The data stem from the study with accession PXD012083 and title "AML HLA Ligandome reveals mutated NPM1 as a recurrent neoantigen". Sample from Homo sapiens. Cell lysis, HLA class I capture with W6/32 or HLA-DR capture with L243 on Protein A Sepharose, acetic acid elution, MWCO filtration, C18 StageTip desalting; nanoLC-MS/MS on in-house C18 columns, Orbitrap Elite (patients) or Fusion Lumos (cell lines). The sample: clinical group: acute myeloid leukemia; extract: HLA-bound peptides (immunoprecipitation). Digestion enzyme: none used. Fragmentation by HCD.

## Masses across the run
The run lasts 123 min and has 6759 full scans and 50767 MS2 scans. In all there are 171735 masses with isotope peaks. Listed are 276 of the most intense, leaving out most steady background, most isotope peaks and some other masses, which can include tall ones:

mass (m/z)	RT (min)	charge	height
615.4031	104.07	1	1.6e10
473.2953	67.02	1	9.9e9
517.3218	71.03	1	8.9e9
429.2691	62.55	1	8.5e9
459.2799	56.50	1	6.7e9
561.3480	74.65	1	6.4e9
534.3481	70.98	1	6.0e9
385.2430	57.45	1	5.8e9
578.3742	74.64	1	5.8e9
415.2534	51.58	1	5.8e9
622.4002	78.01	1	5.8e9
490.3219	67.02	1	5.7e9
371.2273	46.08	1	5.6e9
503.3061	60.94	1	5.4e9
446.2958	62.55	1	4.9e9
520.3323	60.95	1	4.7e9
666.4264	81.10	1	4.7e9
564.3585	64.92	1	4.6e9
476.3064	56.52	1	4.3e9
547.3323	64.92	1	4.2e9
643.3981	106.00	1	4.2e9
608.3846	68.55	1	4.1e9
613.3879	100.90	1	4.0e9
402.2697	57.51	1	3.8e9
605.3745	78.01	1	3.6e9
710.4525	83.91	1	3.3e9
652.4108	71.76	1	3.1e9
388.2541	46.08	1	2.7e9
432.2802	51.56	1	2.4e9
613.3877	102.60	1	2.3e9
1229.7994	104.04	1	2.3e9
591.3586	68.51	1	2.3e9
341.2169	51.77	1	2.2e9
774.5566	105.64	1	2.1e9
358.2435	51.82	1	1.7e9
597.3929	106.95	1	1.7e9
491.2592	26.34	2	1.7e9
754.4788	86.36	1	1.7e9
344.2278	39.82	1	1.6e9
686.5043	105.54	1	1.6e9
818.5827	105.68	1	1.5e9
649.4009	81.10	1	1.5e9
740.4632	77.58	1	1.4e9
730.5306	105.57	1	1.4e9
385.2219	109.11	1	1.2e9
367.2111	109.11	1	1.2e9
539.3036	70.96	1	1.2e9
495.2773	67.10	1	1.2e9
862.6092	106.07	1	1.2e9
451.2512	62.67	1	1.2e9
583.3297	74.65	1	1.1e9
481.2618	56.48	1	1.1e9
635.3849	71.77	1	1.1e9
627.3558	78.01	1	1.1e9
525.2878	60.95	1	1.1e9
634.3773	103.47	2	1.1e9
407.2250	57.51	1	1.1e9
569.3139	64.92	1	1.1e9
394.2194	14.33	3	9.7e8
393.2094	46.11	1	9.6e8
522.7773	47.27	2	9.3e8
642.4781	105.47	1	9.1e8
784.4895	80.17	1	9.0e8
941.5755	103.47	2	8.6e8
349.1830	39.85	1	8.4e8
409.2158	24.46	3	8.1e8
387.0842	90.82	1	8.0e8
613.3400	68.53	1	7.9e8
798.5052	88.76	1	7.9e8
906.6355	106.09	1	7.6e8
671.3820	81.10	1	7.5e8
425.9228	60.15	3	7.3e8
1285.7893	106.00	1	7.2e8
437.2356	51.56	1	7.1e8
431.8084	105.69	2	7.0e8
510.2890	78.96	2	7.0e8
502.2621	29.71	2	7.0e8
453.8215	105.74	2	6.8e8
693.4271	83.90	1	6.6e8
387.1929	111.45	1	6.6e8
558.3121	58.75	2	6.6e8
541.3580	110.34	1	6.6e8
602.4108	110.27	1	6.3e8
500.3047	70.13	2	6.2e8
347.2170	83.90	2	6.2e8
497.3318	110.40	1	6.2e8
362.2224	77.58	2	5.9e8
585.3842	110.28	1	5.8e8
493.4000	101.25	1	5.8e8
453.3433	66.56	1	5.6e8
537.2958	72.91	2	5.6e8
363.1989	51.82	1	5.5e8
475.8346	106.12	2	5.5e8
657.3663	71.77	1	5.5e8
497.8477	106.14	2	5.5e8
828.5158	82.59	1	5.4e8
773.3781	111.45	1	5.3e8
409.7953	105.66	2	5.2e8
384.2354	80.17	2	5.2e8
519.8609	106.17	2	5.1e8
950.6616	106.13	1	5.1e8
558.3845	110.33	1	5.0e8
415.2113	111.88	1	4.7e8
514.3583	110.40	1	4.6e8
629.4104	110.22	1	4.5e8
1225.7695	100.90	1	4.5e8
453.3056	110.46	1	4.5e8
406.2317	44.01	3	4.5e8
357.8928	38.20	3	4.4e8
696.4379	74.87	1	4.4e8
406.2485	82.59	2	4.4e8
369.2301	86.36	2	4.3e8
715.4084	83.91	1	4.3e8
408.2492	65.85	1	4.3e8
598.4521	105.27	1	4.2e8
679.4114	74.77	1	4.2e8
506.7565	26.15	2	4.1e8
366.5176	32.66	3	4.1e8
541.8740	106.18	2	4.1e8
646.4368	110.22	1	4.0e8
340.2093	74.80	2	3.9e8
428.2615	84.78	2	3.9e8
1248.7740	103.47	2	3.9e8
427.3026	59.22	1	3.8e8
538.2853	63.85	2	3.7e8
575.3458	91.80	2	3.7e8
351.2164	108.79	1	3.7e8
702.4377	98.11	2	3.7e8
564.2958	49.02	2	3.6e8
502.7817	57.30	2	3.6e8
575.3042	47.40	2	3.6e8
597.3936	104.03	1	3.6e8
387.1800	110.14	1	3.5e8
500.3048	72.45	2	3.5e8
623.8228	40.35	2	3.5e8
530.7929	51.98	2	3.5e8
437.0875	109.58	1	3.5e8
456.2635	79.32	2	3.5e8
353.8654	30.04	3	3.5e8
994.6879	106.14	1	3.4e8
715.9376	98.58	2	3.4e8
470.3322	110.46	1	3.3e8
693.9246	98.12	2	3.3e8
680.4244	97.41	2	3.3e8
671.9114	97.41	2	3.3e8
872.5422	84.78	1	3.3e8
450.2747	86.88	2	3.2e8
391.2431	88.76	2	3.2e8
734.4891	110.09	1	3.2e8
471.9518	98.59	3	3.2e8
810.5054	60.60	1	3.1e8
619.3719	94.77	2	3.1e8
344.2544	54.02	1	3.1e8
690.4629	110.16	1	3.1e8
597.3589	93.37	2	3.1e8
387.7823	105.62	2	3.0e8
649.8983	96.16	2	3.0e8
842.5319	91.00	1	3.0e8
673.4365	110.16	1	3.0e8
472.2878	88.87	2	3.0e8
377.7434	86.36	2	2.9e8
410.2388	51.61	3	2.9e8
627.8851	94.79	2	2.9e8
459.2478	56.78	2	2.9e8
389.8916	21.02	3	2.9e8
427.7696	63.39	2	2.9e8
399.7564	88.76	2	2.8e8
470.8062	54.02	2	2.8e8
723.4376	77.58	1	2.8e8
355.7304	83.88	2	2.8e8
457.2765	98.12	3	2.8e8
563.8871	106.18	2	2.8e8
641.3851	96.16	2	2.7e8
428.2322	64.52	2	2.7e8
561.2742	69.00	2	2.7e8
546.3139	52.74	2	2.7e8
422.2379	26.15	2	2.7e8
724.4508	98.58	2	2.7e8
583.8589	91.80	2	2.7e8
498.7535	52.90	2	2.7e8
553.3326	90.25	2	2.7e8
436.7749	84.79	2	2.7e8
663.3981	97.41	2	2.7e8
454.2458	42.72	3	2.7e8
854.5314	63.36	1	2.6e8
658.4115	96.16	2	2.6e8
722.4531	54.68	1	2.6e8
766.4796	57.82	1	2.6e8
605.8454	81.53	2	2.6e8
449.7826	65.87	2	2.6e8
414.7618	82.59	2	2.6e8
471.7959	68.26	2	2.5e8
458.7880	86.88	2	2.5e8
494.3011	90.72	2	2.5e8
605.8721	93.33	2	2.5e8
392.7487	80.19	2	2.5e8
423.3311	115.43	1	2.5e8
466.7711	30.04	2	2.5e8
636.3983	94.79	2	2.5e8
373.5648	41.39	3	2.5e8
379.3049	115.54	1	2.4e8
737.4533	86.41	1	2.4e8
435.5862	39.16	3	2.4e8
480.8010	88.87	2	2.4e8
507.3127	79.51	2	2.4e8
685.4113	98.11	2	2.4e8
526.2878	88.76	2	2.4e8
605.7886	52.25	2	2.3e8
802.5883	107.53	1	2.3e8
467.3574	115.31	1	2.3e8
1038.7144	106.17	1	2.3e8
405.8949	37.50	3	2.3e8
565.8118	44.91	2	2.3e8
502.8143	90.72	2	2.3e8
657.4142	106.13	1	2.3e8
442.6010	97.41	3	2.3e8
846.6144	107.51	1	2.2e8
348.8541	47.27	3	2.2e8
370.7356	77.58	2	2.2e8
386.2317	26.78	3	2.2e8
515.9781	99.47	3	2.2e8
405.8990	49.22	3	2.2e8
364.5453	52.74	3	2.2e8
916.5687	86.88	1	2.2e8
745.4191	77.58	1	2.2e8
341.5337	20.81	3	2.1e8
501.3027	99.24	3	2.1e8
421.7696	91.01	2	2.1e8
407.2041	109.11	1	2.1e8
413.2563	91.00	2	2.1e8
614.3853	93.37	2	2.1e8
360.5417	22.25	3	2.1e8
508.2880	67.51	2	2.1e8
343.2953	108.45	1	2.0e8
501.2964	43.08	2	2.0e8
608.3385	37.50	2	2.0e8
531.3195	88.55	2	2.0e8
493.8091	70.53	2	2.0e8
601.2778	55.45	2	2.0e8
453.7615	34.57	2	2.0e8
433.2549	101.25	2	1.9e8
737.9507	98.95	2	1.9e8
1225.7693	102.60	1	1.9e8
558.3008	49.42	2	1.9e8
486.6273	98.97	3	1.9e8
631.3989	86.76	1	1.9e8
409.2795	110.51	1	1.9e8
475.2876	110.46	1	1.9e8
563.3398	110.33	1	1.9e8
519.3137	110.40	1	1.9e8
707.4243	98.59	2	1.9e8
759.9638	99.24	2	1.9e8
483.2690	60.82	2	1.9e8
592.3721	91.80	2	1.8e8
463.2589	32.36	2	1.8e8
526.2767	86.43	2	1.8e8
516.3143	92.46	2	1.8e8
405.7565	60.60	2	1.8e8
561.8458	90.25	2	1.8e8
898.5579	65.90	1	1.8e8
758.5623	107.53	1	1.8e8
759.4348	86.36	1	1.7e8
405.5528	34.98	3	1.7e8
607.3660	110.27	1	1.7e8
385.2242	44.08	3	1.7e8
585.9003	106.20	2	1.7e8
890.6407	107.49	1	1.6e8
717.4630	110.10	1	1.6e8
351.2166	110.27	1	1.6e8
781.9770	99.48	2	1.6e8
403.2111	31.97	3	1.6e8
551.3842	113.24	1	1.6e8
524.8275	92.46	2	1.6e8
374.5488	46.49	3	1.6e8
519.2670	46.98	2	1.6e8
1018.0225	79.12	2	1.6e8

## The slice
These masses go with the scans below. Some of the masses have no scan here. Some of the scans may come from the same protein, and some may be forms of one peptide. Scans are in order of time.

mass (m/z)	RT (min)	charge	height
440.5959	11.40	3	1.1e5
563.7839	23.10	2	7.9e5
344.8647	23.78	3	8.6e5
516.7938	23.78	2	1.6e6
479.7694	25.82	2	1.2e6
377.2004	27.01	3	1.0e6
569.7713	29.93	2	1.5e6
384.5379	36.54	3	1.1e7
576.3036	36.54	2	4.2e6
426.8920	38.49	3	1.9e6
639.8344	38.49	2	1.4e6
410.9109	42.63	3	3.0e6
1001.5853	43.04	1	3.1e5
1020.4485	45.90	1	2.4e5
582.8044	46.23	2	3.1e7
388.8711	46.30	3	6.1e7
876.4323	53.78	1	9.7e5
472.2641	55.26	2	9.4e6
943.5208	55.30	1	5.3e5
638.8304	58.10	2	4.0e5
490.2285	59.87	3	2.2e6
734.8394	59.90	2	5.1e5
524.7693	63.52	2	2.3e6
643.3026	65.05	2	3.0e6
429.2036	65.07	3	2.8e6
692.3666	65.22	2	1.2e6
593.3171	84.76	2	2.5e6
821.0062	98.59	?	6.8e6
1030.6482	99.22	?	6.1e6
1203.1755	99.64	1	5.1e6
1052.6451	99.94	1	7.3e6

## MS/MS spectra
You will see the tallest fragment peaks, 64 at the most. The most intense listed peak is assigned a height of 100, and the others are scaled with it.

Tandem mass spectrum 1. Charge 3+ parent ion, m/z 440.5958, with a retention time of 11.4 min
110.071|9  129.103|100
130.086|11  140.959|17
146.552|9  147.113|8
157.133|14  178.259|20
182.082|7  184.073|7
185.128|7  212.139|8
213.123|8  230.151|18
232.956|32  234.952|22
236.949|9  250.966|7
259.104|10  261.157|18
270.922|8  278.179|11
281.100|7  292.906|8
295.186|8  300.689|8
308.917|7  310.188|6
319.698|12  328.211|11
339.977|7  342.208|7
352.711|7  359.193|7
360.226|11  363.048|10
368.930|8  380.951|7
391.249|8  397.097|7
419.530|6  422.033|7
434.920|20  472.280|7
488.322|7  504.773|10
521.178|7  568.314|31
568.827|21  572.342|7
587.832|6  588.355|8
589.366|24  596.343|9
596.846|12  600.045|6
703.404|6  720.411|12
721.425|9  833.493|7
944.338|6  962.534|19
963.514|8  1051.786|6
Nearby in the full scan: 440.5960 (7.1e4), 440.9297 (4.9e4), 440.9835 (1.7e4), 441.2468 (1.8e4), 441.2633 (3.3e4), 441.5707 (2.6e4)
Fragment assignments: 129.103 y1-H2O, 589.366 y5, 434.920 precursor-NH3³⁺, 962.534 y8, 230.151 b2, 261.157 y2, 720.411 y6, 596.846 y10²⁺ M+1, 360.226 y3, 130.086 y1-NH3, 596.343 y10²⁺, 147.113 y1, 300.689 b5²⁺, 213.123 b2-NH3, 295.186 y5²⁺, 212.139 b2-H2O, 472.280 int. TKEL, 572.342 y5-NH3, 488.322 y4, 833.493 y7, 359.193 int. TKE, 587.832 y10-NH3²⁺
Sequence: KTKELMTKVNK (very strong, 99%)

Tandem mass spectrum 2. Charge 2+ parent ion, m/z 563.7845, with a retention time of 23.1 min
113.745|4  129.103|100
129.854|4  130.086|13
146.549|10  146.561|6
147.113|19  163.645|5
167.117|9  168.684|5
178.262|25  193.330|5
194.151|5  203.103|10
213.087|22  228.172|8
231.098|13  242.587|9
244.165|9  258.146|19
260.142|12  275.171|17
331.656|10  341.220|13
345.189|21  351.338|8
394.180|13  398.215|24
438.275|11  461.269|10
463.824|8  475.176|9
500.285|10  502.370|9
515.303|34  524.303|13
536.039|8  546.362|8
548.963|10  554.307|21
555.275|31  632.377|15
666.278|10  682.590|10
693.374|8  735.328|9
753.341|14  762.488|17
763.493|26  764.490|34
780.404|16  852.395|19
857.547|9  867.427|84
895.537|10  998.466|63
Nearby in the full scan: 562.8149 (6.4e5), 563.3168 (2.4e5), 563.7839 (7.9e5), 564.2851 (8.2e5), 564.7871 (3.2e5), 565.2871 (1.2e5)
Fragment assignments: 129.103 y1-H2O, 867.427 y8, 998.466 y9, 555.275 precursor-NH3²⁺, 147.113 y1, 258.146 y2-NH3, 852.395 b8, 275.171 y2, 780.404 y7, 130.086 y1-NH3, 260.142 b2, 461.269 y4, 735.328 b7-H2O
Sequence: KMSSMTSVQK (very strong, 99%)

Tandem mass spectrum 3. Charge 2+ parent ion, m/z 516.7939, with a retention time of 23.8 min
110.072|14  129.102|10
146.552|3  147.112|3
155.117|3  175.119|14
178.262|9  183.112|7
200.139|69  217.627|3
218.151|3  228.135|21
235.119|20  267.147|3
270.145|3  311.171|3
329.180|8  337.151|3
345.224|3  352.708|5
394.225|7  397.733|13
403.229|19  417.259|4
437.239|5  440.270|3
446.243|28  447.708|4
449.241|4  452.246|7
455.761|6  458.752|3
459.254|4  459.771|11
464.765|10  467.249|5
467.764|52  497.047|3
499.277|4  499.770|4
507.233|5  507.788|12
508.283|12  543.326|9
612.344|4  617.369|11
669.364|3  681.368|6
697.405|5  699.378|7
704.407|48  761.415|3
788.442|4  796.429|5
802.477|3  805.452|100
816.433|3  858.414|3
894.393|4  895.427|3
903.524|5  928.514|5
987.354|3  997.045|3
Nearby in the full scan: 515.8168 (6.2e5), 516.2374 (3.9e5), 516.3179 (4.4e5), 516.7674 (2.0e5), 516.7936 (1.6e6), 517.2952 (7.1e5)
Fragment assignments: 805.452 y7, 200.139 a2, 704.407 y6, 228.135 b2, 403.229 y7²⁺, 175.119 y1, 508.283 precursor-NH3²⁺, 507.788 precursor-H2O²⁺, 459.771 y8²⁺, 617.369 y5, 329.180 b3, 394.225 y7-H2O²⁺, 352.708 y6²⁺, 417.259 y3, 311.171 b3-H2O
Sequence: NLTSVTKNR (very strong, 99%)

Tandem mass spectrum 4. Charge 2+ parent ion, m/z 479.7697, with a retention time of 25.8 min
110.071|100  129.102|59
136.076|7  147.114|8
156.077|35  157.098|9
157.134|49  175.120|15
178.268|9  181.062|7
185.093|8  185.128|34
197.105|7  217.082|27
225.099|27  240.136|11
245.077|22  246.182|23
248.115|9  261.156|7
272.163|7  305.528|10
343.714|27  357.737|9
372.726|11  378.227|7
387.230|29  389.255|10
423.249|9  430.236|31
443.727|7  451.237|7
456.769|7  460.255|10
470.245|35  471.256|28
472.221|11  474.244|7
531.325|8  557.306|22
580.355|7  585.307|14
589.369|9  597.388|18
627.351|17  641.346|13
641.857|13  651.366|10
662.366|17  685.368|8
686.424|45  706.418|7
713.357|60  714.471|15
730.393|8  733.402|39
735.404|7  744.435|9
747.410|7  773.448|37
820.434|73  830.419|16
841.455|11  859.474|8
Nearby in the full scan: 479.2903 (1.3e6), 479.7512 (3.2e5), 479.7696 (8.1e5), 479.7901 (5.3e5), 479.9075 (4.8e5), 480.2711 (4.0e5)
Fragment assignments: 713.357 b6, 471.256 precursor-NH3²⁺, 217.082 a2, 246.182 y2, 245.077 b2, 557.306 a5, 714.471 y6, 585.307 b5, 472.221 b4, 841.455 b7, 357.737 y6²⁺, 685.368 a6
Sequence: DEARIQKV (moderate, 65%)
Looks chimeric with: HSAMAVVSR, charge 2, m/z 479.25; its peaks: 175.120 y1, 225.099 b2, 531.325 y5, 662.366 y6, 733.402 y7, 820.434 y8

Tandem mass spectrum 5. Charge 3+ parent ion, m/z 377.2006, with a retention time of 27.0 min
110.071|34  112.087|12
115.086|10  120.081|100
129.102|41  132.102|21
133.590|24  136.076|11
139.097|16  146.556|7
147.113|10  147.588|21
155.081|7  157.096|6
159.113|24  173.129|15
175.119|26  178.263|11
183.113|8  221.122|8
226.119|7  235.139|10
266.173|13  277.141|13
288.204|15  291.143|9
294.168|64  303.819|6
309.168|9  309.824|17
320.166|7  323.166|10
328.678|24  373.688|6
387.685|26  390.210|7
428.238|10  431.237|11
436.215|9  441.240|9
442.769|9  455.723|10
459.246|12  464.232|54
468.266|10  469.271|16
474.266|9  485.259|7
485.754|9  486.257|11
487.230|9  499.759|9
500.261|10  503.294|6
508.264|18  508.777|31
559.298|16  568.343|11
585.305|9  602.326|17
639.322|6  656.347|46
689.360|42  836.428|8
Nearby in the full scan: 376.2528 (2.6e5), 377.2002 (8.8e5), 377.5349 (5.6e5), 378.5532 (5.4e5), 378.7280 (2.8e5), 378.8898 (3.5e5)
Fragment assignments: 120.081 Imm-F, 294.168 b2, 464.232 b7²⁺, 689.360 y6, 110.071 Imm-H, 132.102 y1, 147.588 b2²⁺, 602.326 y5, 277.141 b2-NH3, 266.173 a2, 112.087 Imm-R-NH3, 455.723 b7-NH3²⁺, 585.305 y5-NH3, 487.230 int. SQRD, 441.240 b3, 474.266 y4, 221.122 b3²⁺, 836.428 y7
Sequence: RHFSQRDAL (very strong, 99%)

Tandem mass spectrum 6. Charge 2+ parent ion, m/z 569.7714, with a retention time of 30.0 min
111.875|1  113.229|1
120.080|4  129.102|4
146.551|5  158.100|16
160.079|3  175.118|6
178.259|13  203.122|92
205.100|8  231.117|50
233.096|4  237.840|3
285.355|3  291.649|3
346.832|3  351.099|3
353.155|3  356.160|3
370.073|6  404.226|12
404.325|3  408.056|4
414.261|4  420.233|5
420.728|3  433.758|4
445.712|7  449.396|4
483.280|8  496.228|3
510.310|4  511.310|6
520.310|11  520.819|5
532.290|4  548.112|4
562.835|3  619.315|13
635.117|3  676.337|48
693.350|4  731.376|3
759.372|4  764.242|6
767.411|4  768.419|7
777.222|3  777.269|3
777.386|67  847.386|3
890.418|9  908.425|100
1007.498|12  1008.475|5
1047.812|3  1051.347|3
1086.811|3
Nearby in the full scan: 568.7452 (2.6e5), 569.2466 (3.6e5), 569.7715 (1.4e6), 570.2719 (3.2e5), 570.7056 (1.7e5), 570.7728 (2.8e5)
Fragment assignments: 908.425 y9, 203.122 a2, 777.386 y8, 231.117 b2, 676.337 y7, 619.315 y6, 1007.498 y10, 404.226 y4, 890.418 y9-H2O, 205.100 int. MT-CO, 445.712 y9-H2O²⁺, 175.118 y1, 532.290 y5, 233.096 int. MT, 759.372 y8-H2O
Sequence: MVMTGSQGATR (very strong, 99%)

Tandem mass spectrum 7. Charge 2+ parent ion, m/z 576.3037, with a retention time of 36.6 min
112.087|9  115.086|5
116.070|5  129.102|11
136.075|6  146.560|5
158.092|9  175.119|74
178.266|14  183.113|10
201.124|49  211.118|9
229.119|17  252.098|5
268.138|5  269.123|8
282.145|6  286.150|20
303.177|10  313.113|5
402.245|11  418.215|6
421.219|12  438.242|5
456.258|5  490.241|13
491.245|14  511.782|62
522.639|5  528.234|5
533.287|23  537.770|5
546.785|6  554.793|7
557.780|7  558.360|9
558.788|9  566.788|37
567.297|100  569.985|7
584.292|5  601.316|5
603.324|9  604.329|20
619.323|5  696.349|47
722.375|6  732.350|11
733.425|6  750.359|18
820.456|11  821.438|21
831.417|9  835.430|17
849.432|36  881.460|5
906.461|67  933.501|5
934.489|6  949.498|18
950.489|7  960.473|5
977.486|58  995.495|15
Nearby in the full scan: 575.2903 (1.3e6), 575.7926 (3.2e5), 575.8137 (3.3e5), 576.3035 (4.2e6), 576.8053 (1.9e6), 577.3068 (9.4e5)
Fragment assignments: 567.297 precursor-H2O²⁺, 175.119 y1, 906.461 y7-NH3, 511.782 y8²⁺, 977.486 b8, 201.124 a2, 696.349 y5, 849.432 b7, 533.287 y4, 821.438 a7, 286.150 y2-NH3, 750.359 b6, 949.498 a8, 835.430 y6-NH3, 229.119 b2, 732.350 b6-H2O, 402.245 y3, 303.177 y2, 158.092 y1-NH3, 112.087 Imm-R-NH3, 831.417 b7-H2O, 418.215 y6-NH3²⁺, 282.145 b3-H2O, 136.075 Imm-Y, 456.258 b4, 601.316 b5-H2O, 619.323 b5, 438.242 b4-H2O, 960.473 b8-NH3
Sequence: EVARYMVQR (very strong, 99%)

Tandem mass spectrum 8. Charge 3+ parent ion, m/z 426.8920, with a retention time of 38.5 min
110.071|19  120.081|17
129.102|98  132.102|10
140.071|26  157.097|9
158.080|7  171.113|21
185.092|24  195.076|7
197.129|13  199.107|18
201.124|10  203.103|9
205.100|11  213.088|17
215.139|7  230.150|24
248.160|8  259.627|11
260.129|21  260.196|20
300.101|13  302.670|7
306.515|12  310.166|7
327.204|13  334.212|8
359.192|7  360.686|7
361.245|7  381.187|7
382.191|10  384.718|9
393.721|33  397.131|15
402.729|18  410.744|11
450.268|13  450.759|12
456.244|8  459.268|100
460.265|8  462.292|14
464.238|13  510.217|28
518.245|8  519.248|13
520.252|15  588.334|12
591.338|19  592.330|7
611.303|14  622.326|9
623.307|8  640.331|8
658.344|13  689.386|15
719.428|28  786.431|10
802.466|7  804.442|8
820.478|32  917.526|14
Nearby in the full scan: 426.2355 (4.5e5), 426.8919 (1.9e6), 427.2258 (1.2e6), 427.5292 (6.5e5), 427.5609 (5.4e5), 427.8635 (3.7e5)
Fragment assignments: 459.268 y8²⁺, 820.478 y7, 719.428 y6, 260.196 y2, 591.338 y5, 213.088 b2-H2O, 917.526 y8, 462.292 y4, 327.204 int. PTK, 658.344 int. PTKETT, 450.268 y8-H2O²⁺, 450.759 y8-NH3²⁺, 306.515 y8³⁺, 410.744 y7²⁺, 132.102 y1, 203.103 a2, 456.244 int. PTKE, 361.245 y3, 359.192 int. TKE, 802.466 y7-H2O
Sequence: ETMPTKETTKL (very strong, 99%)

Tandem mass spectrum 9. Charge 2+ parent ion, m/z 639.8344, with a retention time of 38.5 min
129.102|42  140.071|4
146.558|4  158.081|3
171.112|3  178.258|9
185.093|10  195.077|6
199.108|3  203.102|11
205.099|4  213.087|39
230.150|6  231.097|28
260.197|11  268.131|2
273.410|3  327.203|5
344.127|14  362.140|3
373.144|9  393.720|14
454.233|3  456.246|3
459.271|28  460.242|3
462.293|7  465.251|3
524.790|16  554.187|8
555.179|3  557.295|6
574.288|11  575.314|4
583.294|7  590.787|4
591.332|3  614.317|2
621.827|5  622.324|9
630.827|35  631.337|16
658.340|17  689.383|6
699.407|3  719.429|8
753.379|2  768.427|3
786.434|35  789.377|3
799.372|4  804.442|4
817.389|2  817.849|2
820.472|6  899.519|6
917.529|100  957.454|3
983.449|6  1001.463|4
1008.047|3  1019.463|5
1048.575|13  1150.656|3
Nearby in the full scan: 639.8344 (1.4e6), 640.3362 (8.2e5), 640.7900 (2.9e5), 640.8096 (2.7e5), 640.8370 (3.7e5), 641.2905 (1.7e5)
Same neutral mass as scan 8, in a different charge state and at about the same time. Recurring here: scan 8's y2, y4, y5, y6, y7, y8 and y8²⁺.
Fragment assignments: 917.529 y8, 213.087 b2-H2O, 630.827 precursor-H2O²⁺, 459.271 y8²⁺, 231.097 b2, 658.340 int. PTKETT, 524.790 y9²⁺, 344.127 b3-H2O, 1048.575 y9, 260.197 y2, 203.102 a2, 574.288 b10²⁺, 719.429 y6, 462.293 y4, 899.519 y8-H2O, 230.150 int. TK, 557.295 int. PTKET, 820.472 y7, 327.203 int. PTK, 1019.463 b9, 799.372 b7-H2O, 575.314 y10²⁺, 1001.463 b9-H2O, 362.140 b3, 591.332 y5, 456.246 int. PTKE, 460.242 int. TKET, 171.112 int. PT-CO, 199.108 int. PT, 817.389 b7
Sequence: ETMPTKETTKL (very strong, 99%)

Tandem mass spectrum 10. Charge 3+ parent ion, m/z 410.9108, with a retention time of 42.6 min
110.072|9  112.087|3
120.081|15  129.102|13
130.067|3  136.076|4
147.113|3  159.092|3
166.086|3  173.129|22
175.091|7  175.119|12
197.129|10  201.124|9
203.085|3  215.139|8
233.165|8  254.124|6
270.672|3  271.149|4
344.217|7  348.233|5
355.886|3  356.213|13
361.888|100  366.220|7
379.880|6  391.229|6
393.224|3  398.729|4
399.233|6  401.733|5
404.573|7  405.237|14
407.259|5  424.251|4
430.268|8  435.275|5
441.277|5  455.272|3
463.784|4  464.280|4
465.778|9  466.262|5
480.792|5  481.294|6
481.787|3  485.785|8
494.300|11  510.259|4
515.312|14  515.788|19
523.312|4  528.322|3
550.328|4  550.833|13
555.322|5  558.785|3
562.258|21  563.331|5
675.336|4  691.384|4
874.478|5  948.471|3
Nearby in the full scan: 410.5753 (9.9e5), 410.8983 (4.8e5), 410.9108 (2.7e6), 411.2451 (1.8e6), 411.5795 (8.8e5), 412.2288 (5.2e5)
Fragment assignments: 120.081 Imm-F, 405.237 precursor-NH3³⁺, 366.220 b3-H2O, 481.294 y7²⁺ M+1, 254.124 b2-NH3, 480.792 y7²⁺, 435.275 y3, 563.331 y4, 398.729 b6²⁺, 271.149 b2, 550.328 y8-NH3²⁺, 424.251 y6²⁺, 691.384 y5, 523.312 b4-NH3, 112.087 Imm-R-NH3, 270.672 b4²⁺, 455.272 b7²⁺, 166.086 y1
Sequence: NRIRQQLRF (very strong, 99%)

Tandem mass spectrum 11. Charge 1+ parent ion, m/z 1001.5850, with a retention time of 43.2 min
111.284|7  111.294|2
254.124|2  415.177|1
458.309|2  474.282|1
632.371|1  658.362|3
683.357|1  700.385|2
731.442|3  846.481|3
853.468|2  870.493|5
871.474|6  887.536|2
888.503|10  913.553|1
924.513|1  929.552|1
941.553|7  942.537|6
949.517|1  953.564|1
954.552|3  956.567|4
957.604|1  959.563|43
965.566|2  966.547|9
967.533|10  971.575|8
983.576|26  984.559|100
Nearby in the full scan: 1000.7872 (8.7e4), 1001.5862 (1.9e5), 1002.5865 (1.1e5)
Fragment assignments: 984.559 precursor-NH3, 983.576 precursor-H2O, 870.493 b8, 731.442 y7, 853.468 b8-NH3, 700.385 b6, 887.536 y8, 458.309 y4, 683.357 b6-NH3, 632.371 y6
Sequence: NRVSSRLGL (very strong, 99%)

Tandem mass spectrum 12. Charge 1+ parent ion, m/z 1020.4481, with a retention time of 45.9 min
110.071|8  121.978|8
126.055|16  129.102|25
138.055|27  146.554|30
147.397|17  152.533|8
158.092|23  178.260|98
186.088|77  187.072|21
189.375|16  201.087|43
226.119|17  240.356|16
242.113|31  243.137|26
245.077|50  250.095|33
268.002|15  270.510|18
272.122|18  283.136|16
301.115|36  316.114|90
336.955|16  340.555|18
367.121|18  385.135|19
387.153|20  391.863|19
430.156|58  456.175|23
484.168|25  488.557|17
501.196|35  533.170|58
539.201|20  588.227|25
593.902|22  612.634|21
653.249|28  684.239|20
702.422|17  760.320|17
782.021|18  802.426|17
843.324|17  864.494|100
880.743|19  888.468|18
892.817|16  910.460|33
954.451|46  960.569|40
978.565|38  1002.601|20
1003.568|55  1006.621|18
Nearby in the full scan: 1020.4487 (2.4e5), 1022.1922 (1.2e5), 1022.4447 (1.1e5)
Fragment assignments: 186.088 b2, 430.156 b4, 301.115 b3, 501.196 b5, 243.137 y2-H2O, 588.227 b6, 484.168 b5-NH3, 158.092 a2, 760.320 b8
Sequence: NADEASTAEL (strong, 90%)

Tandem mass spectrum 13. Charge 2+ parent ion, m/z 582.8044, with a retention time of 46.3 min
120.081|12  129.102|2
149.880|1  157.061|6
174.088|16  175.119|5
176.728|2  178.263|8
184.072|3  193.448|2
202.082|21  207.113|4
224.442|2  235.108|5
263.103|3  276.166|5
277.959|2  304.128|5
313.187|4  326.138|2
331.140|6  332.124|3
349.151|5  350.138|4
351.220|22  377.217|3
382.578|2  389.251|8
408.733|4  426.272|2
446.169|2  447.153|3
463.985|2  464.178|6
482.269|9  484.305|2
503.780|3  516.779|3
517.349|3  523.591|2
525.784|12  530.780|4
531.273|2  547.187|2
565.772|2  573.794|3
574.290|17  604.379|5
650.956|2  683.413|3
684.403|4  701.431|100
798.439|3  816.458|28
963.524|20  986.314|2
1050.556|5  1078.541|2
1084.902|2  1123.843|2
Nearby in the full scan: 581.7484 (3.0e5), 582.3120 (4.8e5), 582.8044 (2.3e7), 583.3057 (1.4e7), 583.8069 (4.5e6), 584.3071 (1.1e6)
Fragment assignments: 701.431 y6, 816.458 y7, 351.220 y6²⁺, 202.082 b2, 963.524 y8, 574.290 precursor-NH3²⁺, 174.088 a2, 525.784 y9²⁺, 120.081 Imm-F, 482.269 y8²⁺, 389.251 y3, 331.140 b3-H2O, 464.178 b4, 349.151 b3, 175.119 y1, 276.166 y2, 1050.556 y9, 604.379 y5, 235.108 int. SF, 350.138 int. SFD, 207.113 int. SF-CO, 684.403 y6-NH3, 408.733 y7²⁺, 313.187 int. PSK, 516.779 y9-H2O²⁺, 447.153 b4-NH3, 184.072 b2-H2O, 517.349 y4, 332.124 b3-NH3, 263.103 int. FD, 573.794 precursor-H2O²⁺, 446.169 b4-H2O, 426.272 int. PSKI
Sequence: NSFDPSKITR (very strong, 99%)

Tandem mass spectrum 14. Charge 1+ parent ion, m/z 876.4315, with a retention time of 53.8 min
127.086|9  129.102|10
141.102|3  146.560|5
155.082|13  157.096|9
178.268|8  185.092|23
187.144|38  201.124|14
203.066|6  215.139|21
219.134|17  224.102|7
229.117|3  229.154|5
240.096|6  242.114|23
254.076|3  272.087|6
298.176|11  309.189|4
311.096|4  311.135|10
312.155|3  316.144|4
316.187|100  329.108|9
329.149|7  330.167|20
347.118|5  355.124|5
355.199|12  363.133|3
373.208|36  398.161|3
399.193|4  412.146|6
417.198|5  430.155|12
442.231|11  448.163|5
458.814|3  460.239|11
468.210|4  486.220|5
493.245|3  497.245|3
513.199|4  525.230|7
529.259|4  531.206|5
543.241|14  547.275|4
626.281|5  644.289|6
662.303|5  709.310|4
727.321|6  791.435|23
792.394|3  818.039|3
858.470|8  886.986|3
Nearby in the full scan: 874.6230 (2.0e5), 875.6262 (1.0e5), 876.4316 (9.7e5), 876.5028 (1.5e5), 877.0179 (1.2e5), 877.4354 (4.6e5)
Fragment assignments: 316.187 y3, 187.144 a2, 373.208 y4, 242.114 int. SGP, 185.092 int. PS, 215.139 b2, 330.167 b3, 219.134 y2, 201.124 y2-H2O, 543.241 b6-H2O, 155.082 int. GP, 355.199 y4-H2O, 460.239 y5, 442.231 y5-H2O, 298.176 y3-H2O, 127.086 int. GP-CO, 157.096 int. PS-CO, 224.102 int. SGP-H2O, 329.149 int. SSGP, 727.321 b8-H2O, 203.066 int. DS, 644.289 y7-H2O, 662.303 y7, 486.220 b5-H2O, 347.118 int. DSSG, 417.198 b4, 529.259 y6-H2O, 547.275 y6, 399.193 b4-H2O, 229.117 int. ID
Sequence: TIDSSGPSL (very strong, 99%)

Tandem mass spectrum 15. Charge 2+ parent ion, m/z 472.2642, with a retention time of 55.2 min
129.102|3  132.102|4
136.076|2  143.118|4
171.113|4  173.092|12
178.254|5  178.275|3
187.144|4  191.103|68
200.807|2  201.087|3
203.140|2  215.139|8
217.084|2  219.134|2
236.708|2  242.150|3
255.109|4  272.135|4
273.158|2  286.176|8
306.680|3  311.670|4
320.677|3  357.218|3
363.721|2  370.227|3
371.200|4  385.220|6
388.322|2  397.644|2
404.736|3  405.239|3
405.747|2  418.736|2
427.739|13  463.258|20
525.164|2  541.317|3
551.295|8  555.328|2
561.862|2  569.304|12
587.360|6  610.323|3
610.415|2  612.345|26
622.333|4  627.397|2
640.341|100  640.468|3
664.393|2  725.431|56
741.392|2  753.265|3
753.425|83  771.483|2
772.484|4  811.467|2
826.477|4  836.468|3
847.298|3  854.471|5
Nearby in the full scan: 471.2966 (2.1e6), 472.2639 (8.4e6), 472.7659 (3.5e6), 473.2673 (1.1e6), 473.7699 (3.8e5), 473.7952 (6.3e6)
Fragment assignments: 640.341 b6, 753.425 b7, 191.103 y2, 725.431 a7, 612.345 a6, 463.258 precursor-H2O²⁺, 427.739 b8²⁺, 173.092 y2-H2O, 569.304 b5, 286.176 y3-H2O, 215.139 int. LT, 551.295 b5-H2O, 385.220 b3, 854.471 b8, 255.109 b2-NH3, 826.477 a8, 622.333 b6-H2O, 272.135 b2, 187.144 int. LT-CO, 311.670 b6-H2O²⁺, 836.468 b8-H2O, 320.677 b6²⁺, 811.467 y8-NH3, 405.747 y8-H2O²⁺, 418.736 b8-H2O²⁺
Sequence: DRLPSALTA (very strong, 99%)

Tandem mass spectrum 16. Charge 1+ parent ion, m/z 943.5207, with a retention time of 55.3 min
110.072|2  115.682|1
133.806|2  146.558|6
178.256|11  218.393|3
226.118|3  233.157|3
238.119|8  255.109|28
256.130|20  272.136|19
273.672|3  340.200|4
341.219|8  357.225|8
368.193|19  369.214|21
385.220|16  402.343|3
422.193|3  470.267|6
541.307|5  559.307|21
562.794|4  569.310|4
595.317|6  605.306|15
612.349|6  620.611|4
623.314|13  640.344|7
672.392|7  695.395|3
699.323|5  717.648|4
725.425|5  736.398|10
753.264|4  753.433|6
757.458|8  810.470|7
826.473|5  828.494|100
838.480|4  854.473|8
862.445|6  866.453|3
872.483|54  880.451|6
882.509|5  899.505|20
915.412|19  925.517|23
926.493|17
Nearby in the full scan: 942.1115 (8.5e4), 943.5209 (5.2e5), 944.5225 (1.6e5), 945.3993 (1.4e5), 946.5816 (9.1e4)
Same neutral mass as scan 15, at another charge and at about the same time. Recurring here: scan 15's b2, b3, b5, b6, b7 and b8.
Fragment assignments: 828.494 y8, 925.517 precursor-H2O, 369.214 int. LPSA, 559.307 y6, 256.130 int. PSA, 272.136 b2, 926.493 precursor-NH3, 385.220 b3, 623.314 b6-NH3, 736.398 b7-NH3, 854.473 b8, 238.119 int. PSA-H2O, 357.225 a3, 672.392 y7, 640.344 b6, 612.349 a6, 753.433 b7, 541.307 a5, 569.310 b5
Sequence: DRLPSALTA (very strong, 99%)

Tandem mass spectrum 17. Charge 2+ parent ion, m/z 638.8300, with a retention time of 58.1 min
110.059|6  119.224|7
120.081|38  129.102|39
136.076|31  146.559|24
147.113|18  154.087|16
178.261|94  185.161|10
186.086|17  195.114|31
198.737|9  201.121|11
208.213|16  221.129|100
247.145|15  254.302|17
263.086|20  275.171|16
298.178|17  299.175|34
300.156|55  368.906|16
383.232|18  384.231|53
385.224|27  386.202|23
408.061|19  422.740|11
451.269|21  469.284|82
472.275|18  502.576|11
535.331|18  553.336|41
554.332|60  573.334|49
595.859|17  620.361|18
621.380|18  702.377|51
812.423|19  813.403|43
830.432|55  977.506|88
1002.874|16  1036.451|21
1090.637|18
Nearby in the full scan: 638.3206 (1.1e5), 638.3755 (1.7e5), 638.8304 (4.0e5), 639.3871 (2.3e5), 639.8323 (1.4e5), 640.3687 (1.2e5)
Fragment assignments: 977.506 y8, 830.432 y7, 300.156 b3, 702.377 y6, 573.334 y5, 813.403 y7-NH3, 129.102 y1-H2O, 120.081 Imm-F, 386.202 y3-NH3, 812.423 y7-H2O, 147.113 y1, 275.171 y2
Sequence: DAIFQEGIQQK (very strong, 99%)

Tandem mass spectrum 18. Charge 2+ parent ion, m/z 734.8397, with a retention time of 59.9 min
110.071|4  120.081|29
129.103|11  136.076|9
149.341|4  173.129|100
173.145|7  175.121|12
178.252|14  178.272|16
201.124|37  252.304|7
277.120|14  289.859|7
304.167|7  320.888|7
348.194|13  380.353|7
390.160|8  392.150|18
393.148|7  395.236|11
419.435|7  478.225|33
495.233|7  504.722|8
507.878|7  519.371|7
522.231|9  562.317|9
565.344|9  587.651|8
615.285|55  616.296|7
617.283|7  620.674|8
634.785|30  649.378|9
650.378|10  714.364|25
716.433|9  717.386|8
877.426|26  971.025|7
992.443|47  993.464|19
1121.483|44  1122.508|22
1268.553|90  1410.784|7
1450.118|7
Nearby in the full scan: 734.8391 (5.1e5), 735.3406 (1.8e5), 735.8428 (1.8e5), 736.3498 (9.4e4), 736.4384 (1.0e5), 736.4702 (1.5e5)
Fragment assignments: 173.129 a2, 1268.553 y10, 615.285 y5, 992.443 y8, 1121.483 y9, 201.124 b2, 478.225 y4, 634.785 y10²⁺, 120.081 Imm-F, 877.426 y7, 714.364 y6, 392.150 int. FED, 277.120 int. FE, 348.194 b3, 175.121 y1, 136.076 Imm-Y, 304.167 y2, 110.071 Imm-H
Sequence: TVFEDYVHSSER (very strong, 99%)

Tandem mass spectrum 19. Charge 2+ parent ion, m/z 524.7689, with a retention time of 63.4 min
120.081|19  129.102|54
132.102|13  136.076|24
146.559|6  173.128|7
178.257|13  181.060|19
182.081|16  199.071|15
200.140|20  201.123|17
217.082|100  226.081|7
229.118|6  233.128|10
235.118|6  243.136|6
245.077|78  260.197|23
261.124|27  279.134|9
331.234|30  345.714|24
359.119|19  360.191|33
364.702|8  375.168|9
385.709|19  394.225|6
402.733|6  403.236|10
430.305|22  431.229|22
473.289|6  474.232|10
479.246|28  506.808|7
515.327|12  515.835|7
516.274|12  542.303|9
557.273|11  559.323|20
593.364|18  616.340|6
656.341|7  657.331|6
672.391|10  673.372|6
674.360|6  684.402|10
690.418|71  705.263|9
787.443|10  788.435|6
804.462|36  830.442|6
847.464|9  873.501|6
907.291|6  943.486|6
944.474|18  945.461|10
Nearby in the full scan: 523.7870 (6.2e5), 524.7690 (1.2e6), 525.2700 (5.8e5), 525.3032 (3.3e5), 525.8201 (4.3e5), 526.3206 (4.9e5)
Fragment assignments: 217.082 a2, 245.077 b2, 690.418 y6, 804.462 y7, 360.191 int. PYV, 331.234 y3, 261.124 int. PY, 345.714 y6²⁺, 136.076 Imm-Y, 260.197 y2, 430.305 y4, 431.229 int. PYVA, 559.323 int. PYVAK, 200.140 int. AK, 359.119 b3, 593.364 y5, 132.102 y1, 787.443 y7-NH3, 233.128 int. PY-CO, 474.232 int. NPYV, 375.168 int. NPY, 402.733 y7²⁺, 394.225 y7-NH3²⁺
Sequence: DENPYVAKL (very strong, 99%)

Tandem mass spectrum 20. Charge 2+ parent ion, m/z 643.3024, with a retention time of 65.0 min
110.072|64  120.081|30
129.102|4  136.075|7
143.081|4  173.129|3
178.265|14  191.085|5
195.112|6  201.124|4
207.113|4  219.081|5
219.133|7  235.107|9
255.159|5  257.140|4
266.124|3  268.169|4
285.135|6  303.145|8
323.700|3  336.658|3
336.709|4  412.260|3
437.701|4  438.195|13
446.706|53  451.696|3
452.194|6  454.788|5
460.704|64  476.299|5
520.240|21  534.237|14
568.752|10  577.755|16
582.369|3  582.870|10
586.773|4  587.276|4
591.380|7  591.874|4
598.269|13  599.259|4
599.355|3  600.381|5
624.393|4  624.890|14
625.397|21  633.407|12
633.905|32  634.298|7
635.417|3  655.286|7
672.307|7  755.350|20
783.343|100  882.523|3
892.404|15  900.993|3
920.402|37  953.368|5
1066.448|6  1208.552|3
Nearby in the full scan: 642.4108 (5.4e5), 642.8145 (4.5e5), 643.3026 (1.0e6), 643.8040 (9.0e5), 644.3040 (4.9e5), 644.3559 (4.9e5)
Fragment assignments: 783.343 b6, 460.704 b7²⁺, 110.072 Imm-H, 920.402 b7, 120.081 Imm-F, 755.350 a6, 577.755 b9²⁺, 892.404 a7, 534.237 b8²⁺, 598.269 b4, 568.752 b9-H2O²⁺, 235.107 int. FS, 303.145 b2-NH3, 219.133 y2, 655.286 b5, 136.075 Imm-Y, 634.298 precursor-H2O²⁺, 452.194 b7-NH3²⁺, 285.135 int. HF, 207.113 int. FS-CO, 201.124 y2-H2O, 257.140 int. HF-CO, 451.696 b7-H2O²⁺, 266.124 int. QH
Sequence: YRYDGQHFSL (strong, 95%)

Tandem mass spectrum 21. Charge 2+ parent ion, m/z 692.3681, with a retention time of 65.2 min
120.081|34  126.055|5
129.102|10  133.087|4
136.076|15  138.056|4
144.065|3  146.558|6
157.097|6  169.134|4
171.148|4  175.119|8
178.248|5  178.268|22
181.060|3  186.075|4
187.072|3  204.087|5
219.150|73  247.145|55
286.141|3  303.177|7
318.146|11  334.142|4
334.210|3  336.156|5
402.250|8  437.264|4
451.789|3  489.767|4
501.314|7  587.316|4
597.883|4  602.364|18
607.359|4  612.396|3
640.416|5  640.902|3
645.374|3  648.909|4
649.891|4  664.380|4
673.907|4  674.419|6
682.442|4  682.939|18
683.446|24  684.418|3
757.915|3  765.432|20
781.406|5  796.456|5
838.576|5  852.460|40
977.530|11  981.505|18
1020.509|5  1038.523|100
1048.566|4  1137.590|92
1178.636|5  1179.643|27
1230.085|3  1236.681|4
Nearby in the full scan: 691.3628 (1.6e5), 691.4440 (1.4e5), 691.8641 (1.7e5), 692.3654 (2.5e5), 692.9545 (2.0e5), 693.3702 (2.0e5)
Fragment assignments: 1038.523 y9, 1137.590 y10, 219.150 a2, 247.145 b2, 852.460 y7, 120.081 Imm-F, 765.432 y6, 981.505 y8, 602.364 y5, 136.076 Imm-Y, 129.102 int. VG-CO, 175.119 y1, 402.250 y3, 303.177 y2, 501.314 y4, 157.097 int. VG, 1020.509 y9-H2O, 187.072 int. GE, 286.141 int. VGE
Sequence: FVVGESYTVVQR (very strong, 99%)

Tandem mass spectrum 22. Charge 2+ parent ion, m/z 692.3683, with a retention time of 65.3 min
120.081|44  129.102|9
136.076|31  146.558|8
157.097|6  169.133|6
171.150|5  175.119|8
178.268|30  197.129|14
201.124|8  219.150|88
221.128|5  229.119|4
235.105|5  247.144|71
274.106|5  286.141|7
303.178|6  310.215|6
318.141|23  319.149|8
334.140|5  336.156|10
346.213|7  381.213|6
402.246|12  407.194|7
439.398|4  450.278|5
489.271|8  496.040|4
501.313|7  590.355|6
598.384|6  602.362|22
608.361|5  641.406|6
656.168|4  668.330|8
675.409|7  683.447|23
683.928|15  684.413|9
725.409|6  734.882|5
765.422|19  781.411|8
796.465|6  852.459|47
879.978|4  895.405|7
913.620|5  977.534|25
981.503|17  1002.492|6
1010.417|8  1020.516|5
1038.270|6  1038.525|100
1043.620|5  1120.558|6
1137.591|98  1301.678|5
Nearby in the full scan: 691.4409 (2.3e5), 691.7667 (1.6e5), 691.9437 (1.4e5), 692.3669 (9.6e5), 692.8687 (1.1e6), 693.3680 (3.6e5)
The same precursor as scan 21 and at about the same time. Recurring here: scan 21's y3, y4, y5, y6, y7, y8, y9 and y10.
Fragment assignments: 1038.525 y9, 1137.591 y10, 219.150 a2, 247.144 b2, 852.459 y7, 120.081 Imm-F, 136.076 Imm-Y, 602.362 y5, 765.422 y6, 981.503 y8, 402.246 y3, 129.102 int. VG-CO, 175.119 y1, 201.124 int. TV, 346.213 b3, 501.313 y4, 286.141 int. VGE, 157.097 int. VG, 303.178 y2, 1120.558 y10-NH3, 1020.516 y9-H2O, 274.106 int. GES
Sequence: FVVGESYTVVQR (very strong, 99%)

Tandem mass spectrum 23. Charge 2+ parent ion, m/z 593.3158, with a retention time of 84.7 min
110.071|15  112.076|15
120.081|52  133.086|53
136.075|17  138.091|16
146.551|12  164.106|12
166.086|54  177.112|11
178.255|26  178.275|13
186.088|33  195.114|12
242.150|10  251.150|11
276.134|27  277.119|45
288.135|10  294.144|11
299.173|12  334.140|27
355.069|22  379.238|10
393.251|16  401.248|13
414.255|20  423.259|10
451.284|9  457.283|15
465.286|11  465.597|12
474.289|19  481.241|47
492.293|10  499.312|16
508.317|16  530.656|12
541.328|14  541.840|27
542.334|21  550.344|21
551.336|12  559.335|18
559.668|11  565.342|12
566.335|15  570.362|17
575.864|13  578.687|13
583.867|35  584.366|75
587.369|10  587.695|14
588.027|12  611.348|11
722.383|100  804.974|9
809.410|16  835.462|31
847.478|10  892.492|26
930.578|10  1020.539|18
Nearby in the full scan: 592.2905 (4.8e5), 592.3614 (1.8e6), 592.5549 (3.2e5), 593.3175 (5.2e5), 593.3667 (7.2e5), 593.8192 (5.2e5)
Fragment assignments: 722.383 b6, 166.086 y1, 120.081 Imm-F, 481.241 b4, 277.119 y2-NH3, 835.462 b7, 334.140 y3-NH3, 276.134 y2-H2O, 892.492 b8, 1020.539 b9, 110.071 Imm-H, 299.173 int. QIG, 294.144 y2, 492.293 int. IHIQ
Sequence: TEIHIQIGQF (very strong, 99%)

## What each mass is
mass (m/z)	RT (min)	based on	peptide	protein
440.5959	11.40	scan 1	KTKELMTKVNK	ITGB3BP
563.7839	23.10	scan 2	KMSSMTSVQK	DDX31
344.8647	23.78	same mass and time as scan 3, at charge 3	NLTSVTKNR	HTT
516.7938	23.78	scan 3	NLTSVTKNR	HTT
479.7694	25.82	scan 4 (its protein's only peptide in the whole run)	DEARIQKV (uncertain)	GGA3, if the peptide is right (rests on one peptide)
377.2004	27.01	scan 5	RHFSQRDAL	TMEM131L
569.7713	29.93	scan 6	MVMTGSQGATR	NOC4L
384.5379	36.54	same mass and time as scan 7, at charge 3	EVARYMVQR	EHMT2
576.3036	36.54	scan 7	EVARYMVQR	EHMT2
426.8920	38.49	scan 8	ETMPTKETTKL	BUB1B
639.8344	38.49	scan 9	ETMPTKETTKL	BUB1B
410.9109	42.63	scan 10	NRIRQQLRF	ORC1
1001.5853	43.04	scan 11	NRVSSRLGL	ORC1
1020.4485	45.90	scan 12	NADEASTAEL	BUB1B
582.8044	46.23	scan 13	NSFDPSKITR	ITGB3BP
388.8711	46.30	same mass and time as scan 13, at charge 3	NSFDPSKITR	ITGB3BP
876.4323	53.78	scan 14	TIDSSGPSL	EHMT2
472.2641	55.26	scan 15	DRLPSALTA	LARP4B
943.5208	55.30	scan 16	DRLPSALTA	LARP4B
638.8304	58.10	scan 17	DAIFQEGIQQK	BUB1B
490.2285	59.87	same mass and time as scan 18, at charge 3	TVFEDYVHSSER	DDX31
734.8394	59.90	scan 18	TVFEDYVHSSER	DDX31
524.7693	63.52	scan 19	DENPYVAKL	ORC1
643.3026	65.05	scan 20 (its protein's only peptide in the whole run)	YRYDGQHFSL	SETD1B (rests on one peptide)
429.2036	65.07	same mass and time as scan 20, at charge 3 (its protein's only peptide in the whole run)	YRYDGQHFSL	SETD1B (rests on one peptide)
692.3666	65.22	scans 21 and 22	FVVGESYTVVQR	ITPK1
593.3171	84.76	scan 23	TEIHIQIGQF	ORC1
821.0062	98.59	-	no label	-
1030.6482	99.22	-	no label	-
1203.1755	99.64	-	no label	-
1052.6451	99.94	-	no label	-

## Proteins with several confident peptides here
- Scans 1 and 13: 2 peptides of Centromere protein R (ITGB3BP, Q13352). These scans cover residues 16-25 and 138-148 of its 177 residues.
- Scans 2 and 18: 2 peptides of ATP-dependent DNA helicase DDX31 (DDX31, Q9H8H2). These scans cover residues 250-259 and 695-706 of its 851 residues.
- Scans 7 and 14: 2 peptides of Histone-lysine N-methyltransferase EHMT2 (EHMT2, Q96KQ7). These scans cover residues 602-610 and 732-740 of its 1210 residues.
- Scans 8, 9, 12 and 17: 3 peptides of Mitotic checkpoint serine/threonine-protein kinase BUB1 beta (BUB1B, O60566). These scans cover residues 172-182, 278-287 and 470-480 of its 1050 residues.
- Scans 10, 11, 19 and 23: 4 peptides of Origin recognition complex subunit 1 (ORC1, Q13415). These scans cover residues 43-52, 60-68, 389-397 and 665-673 of its 861 residues.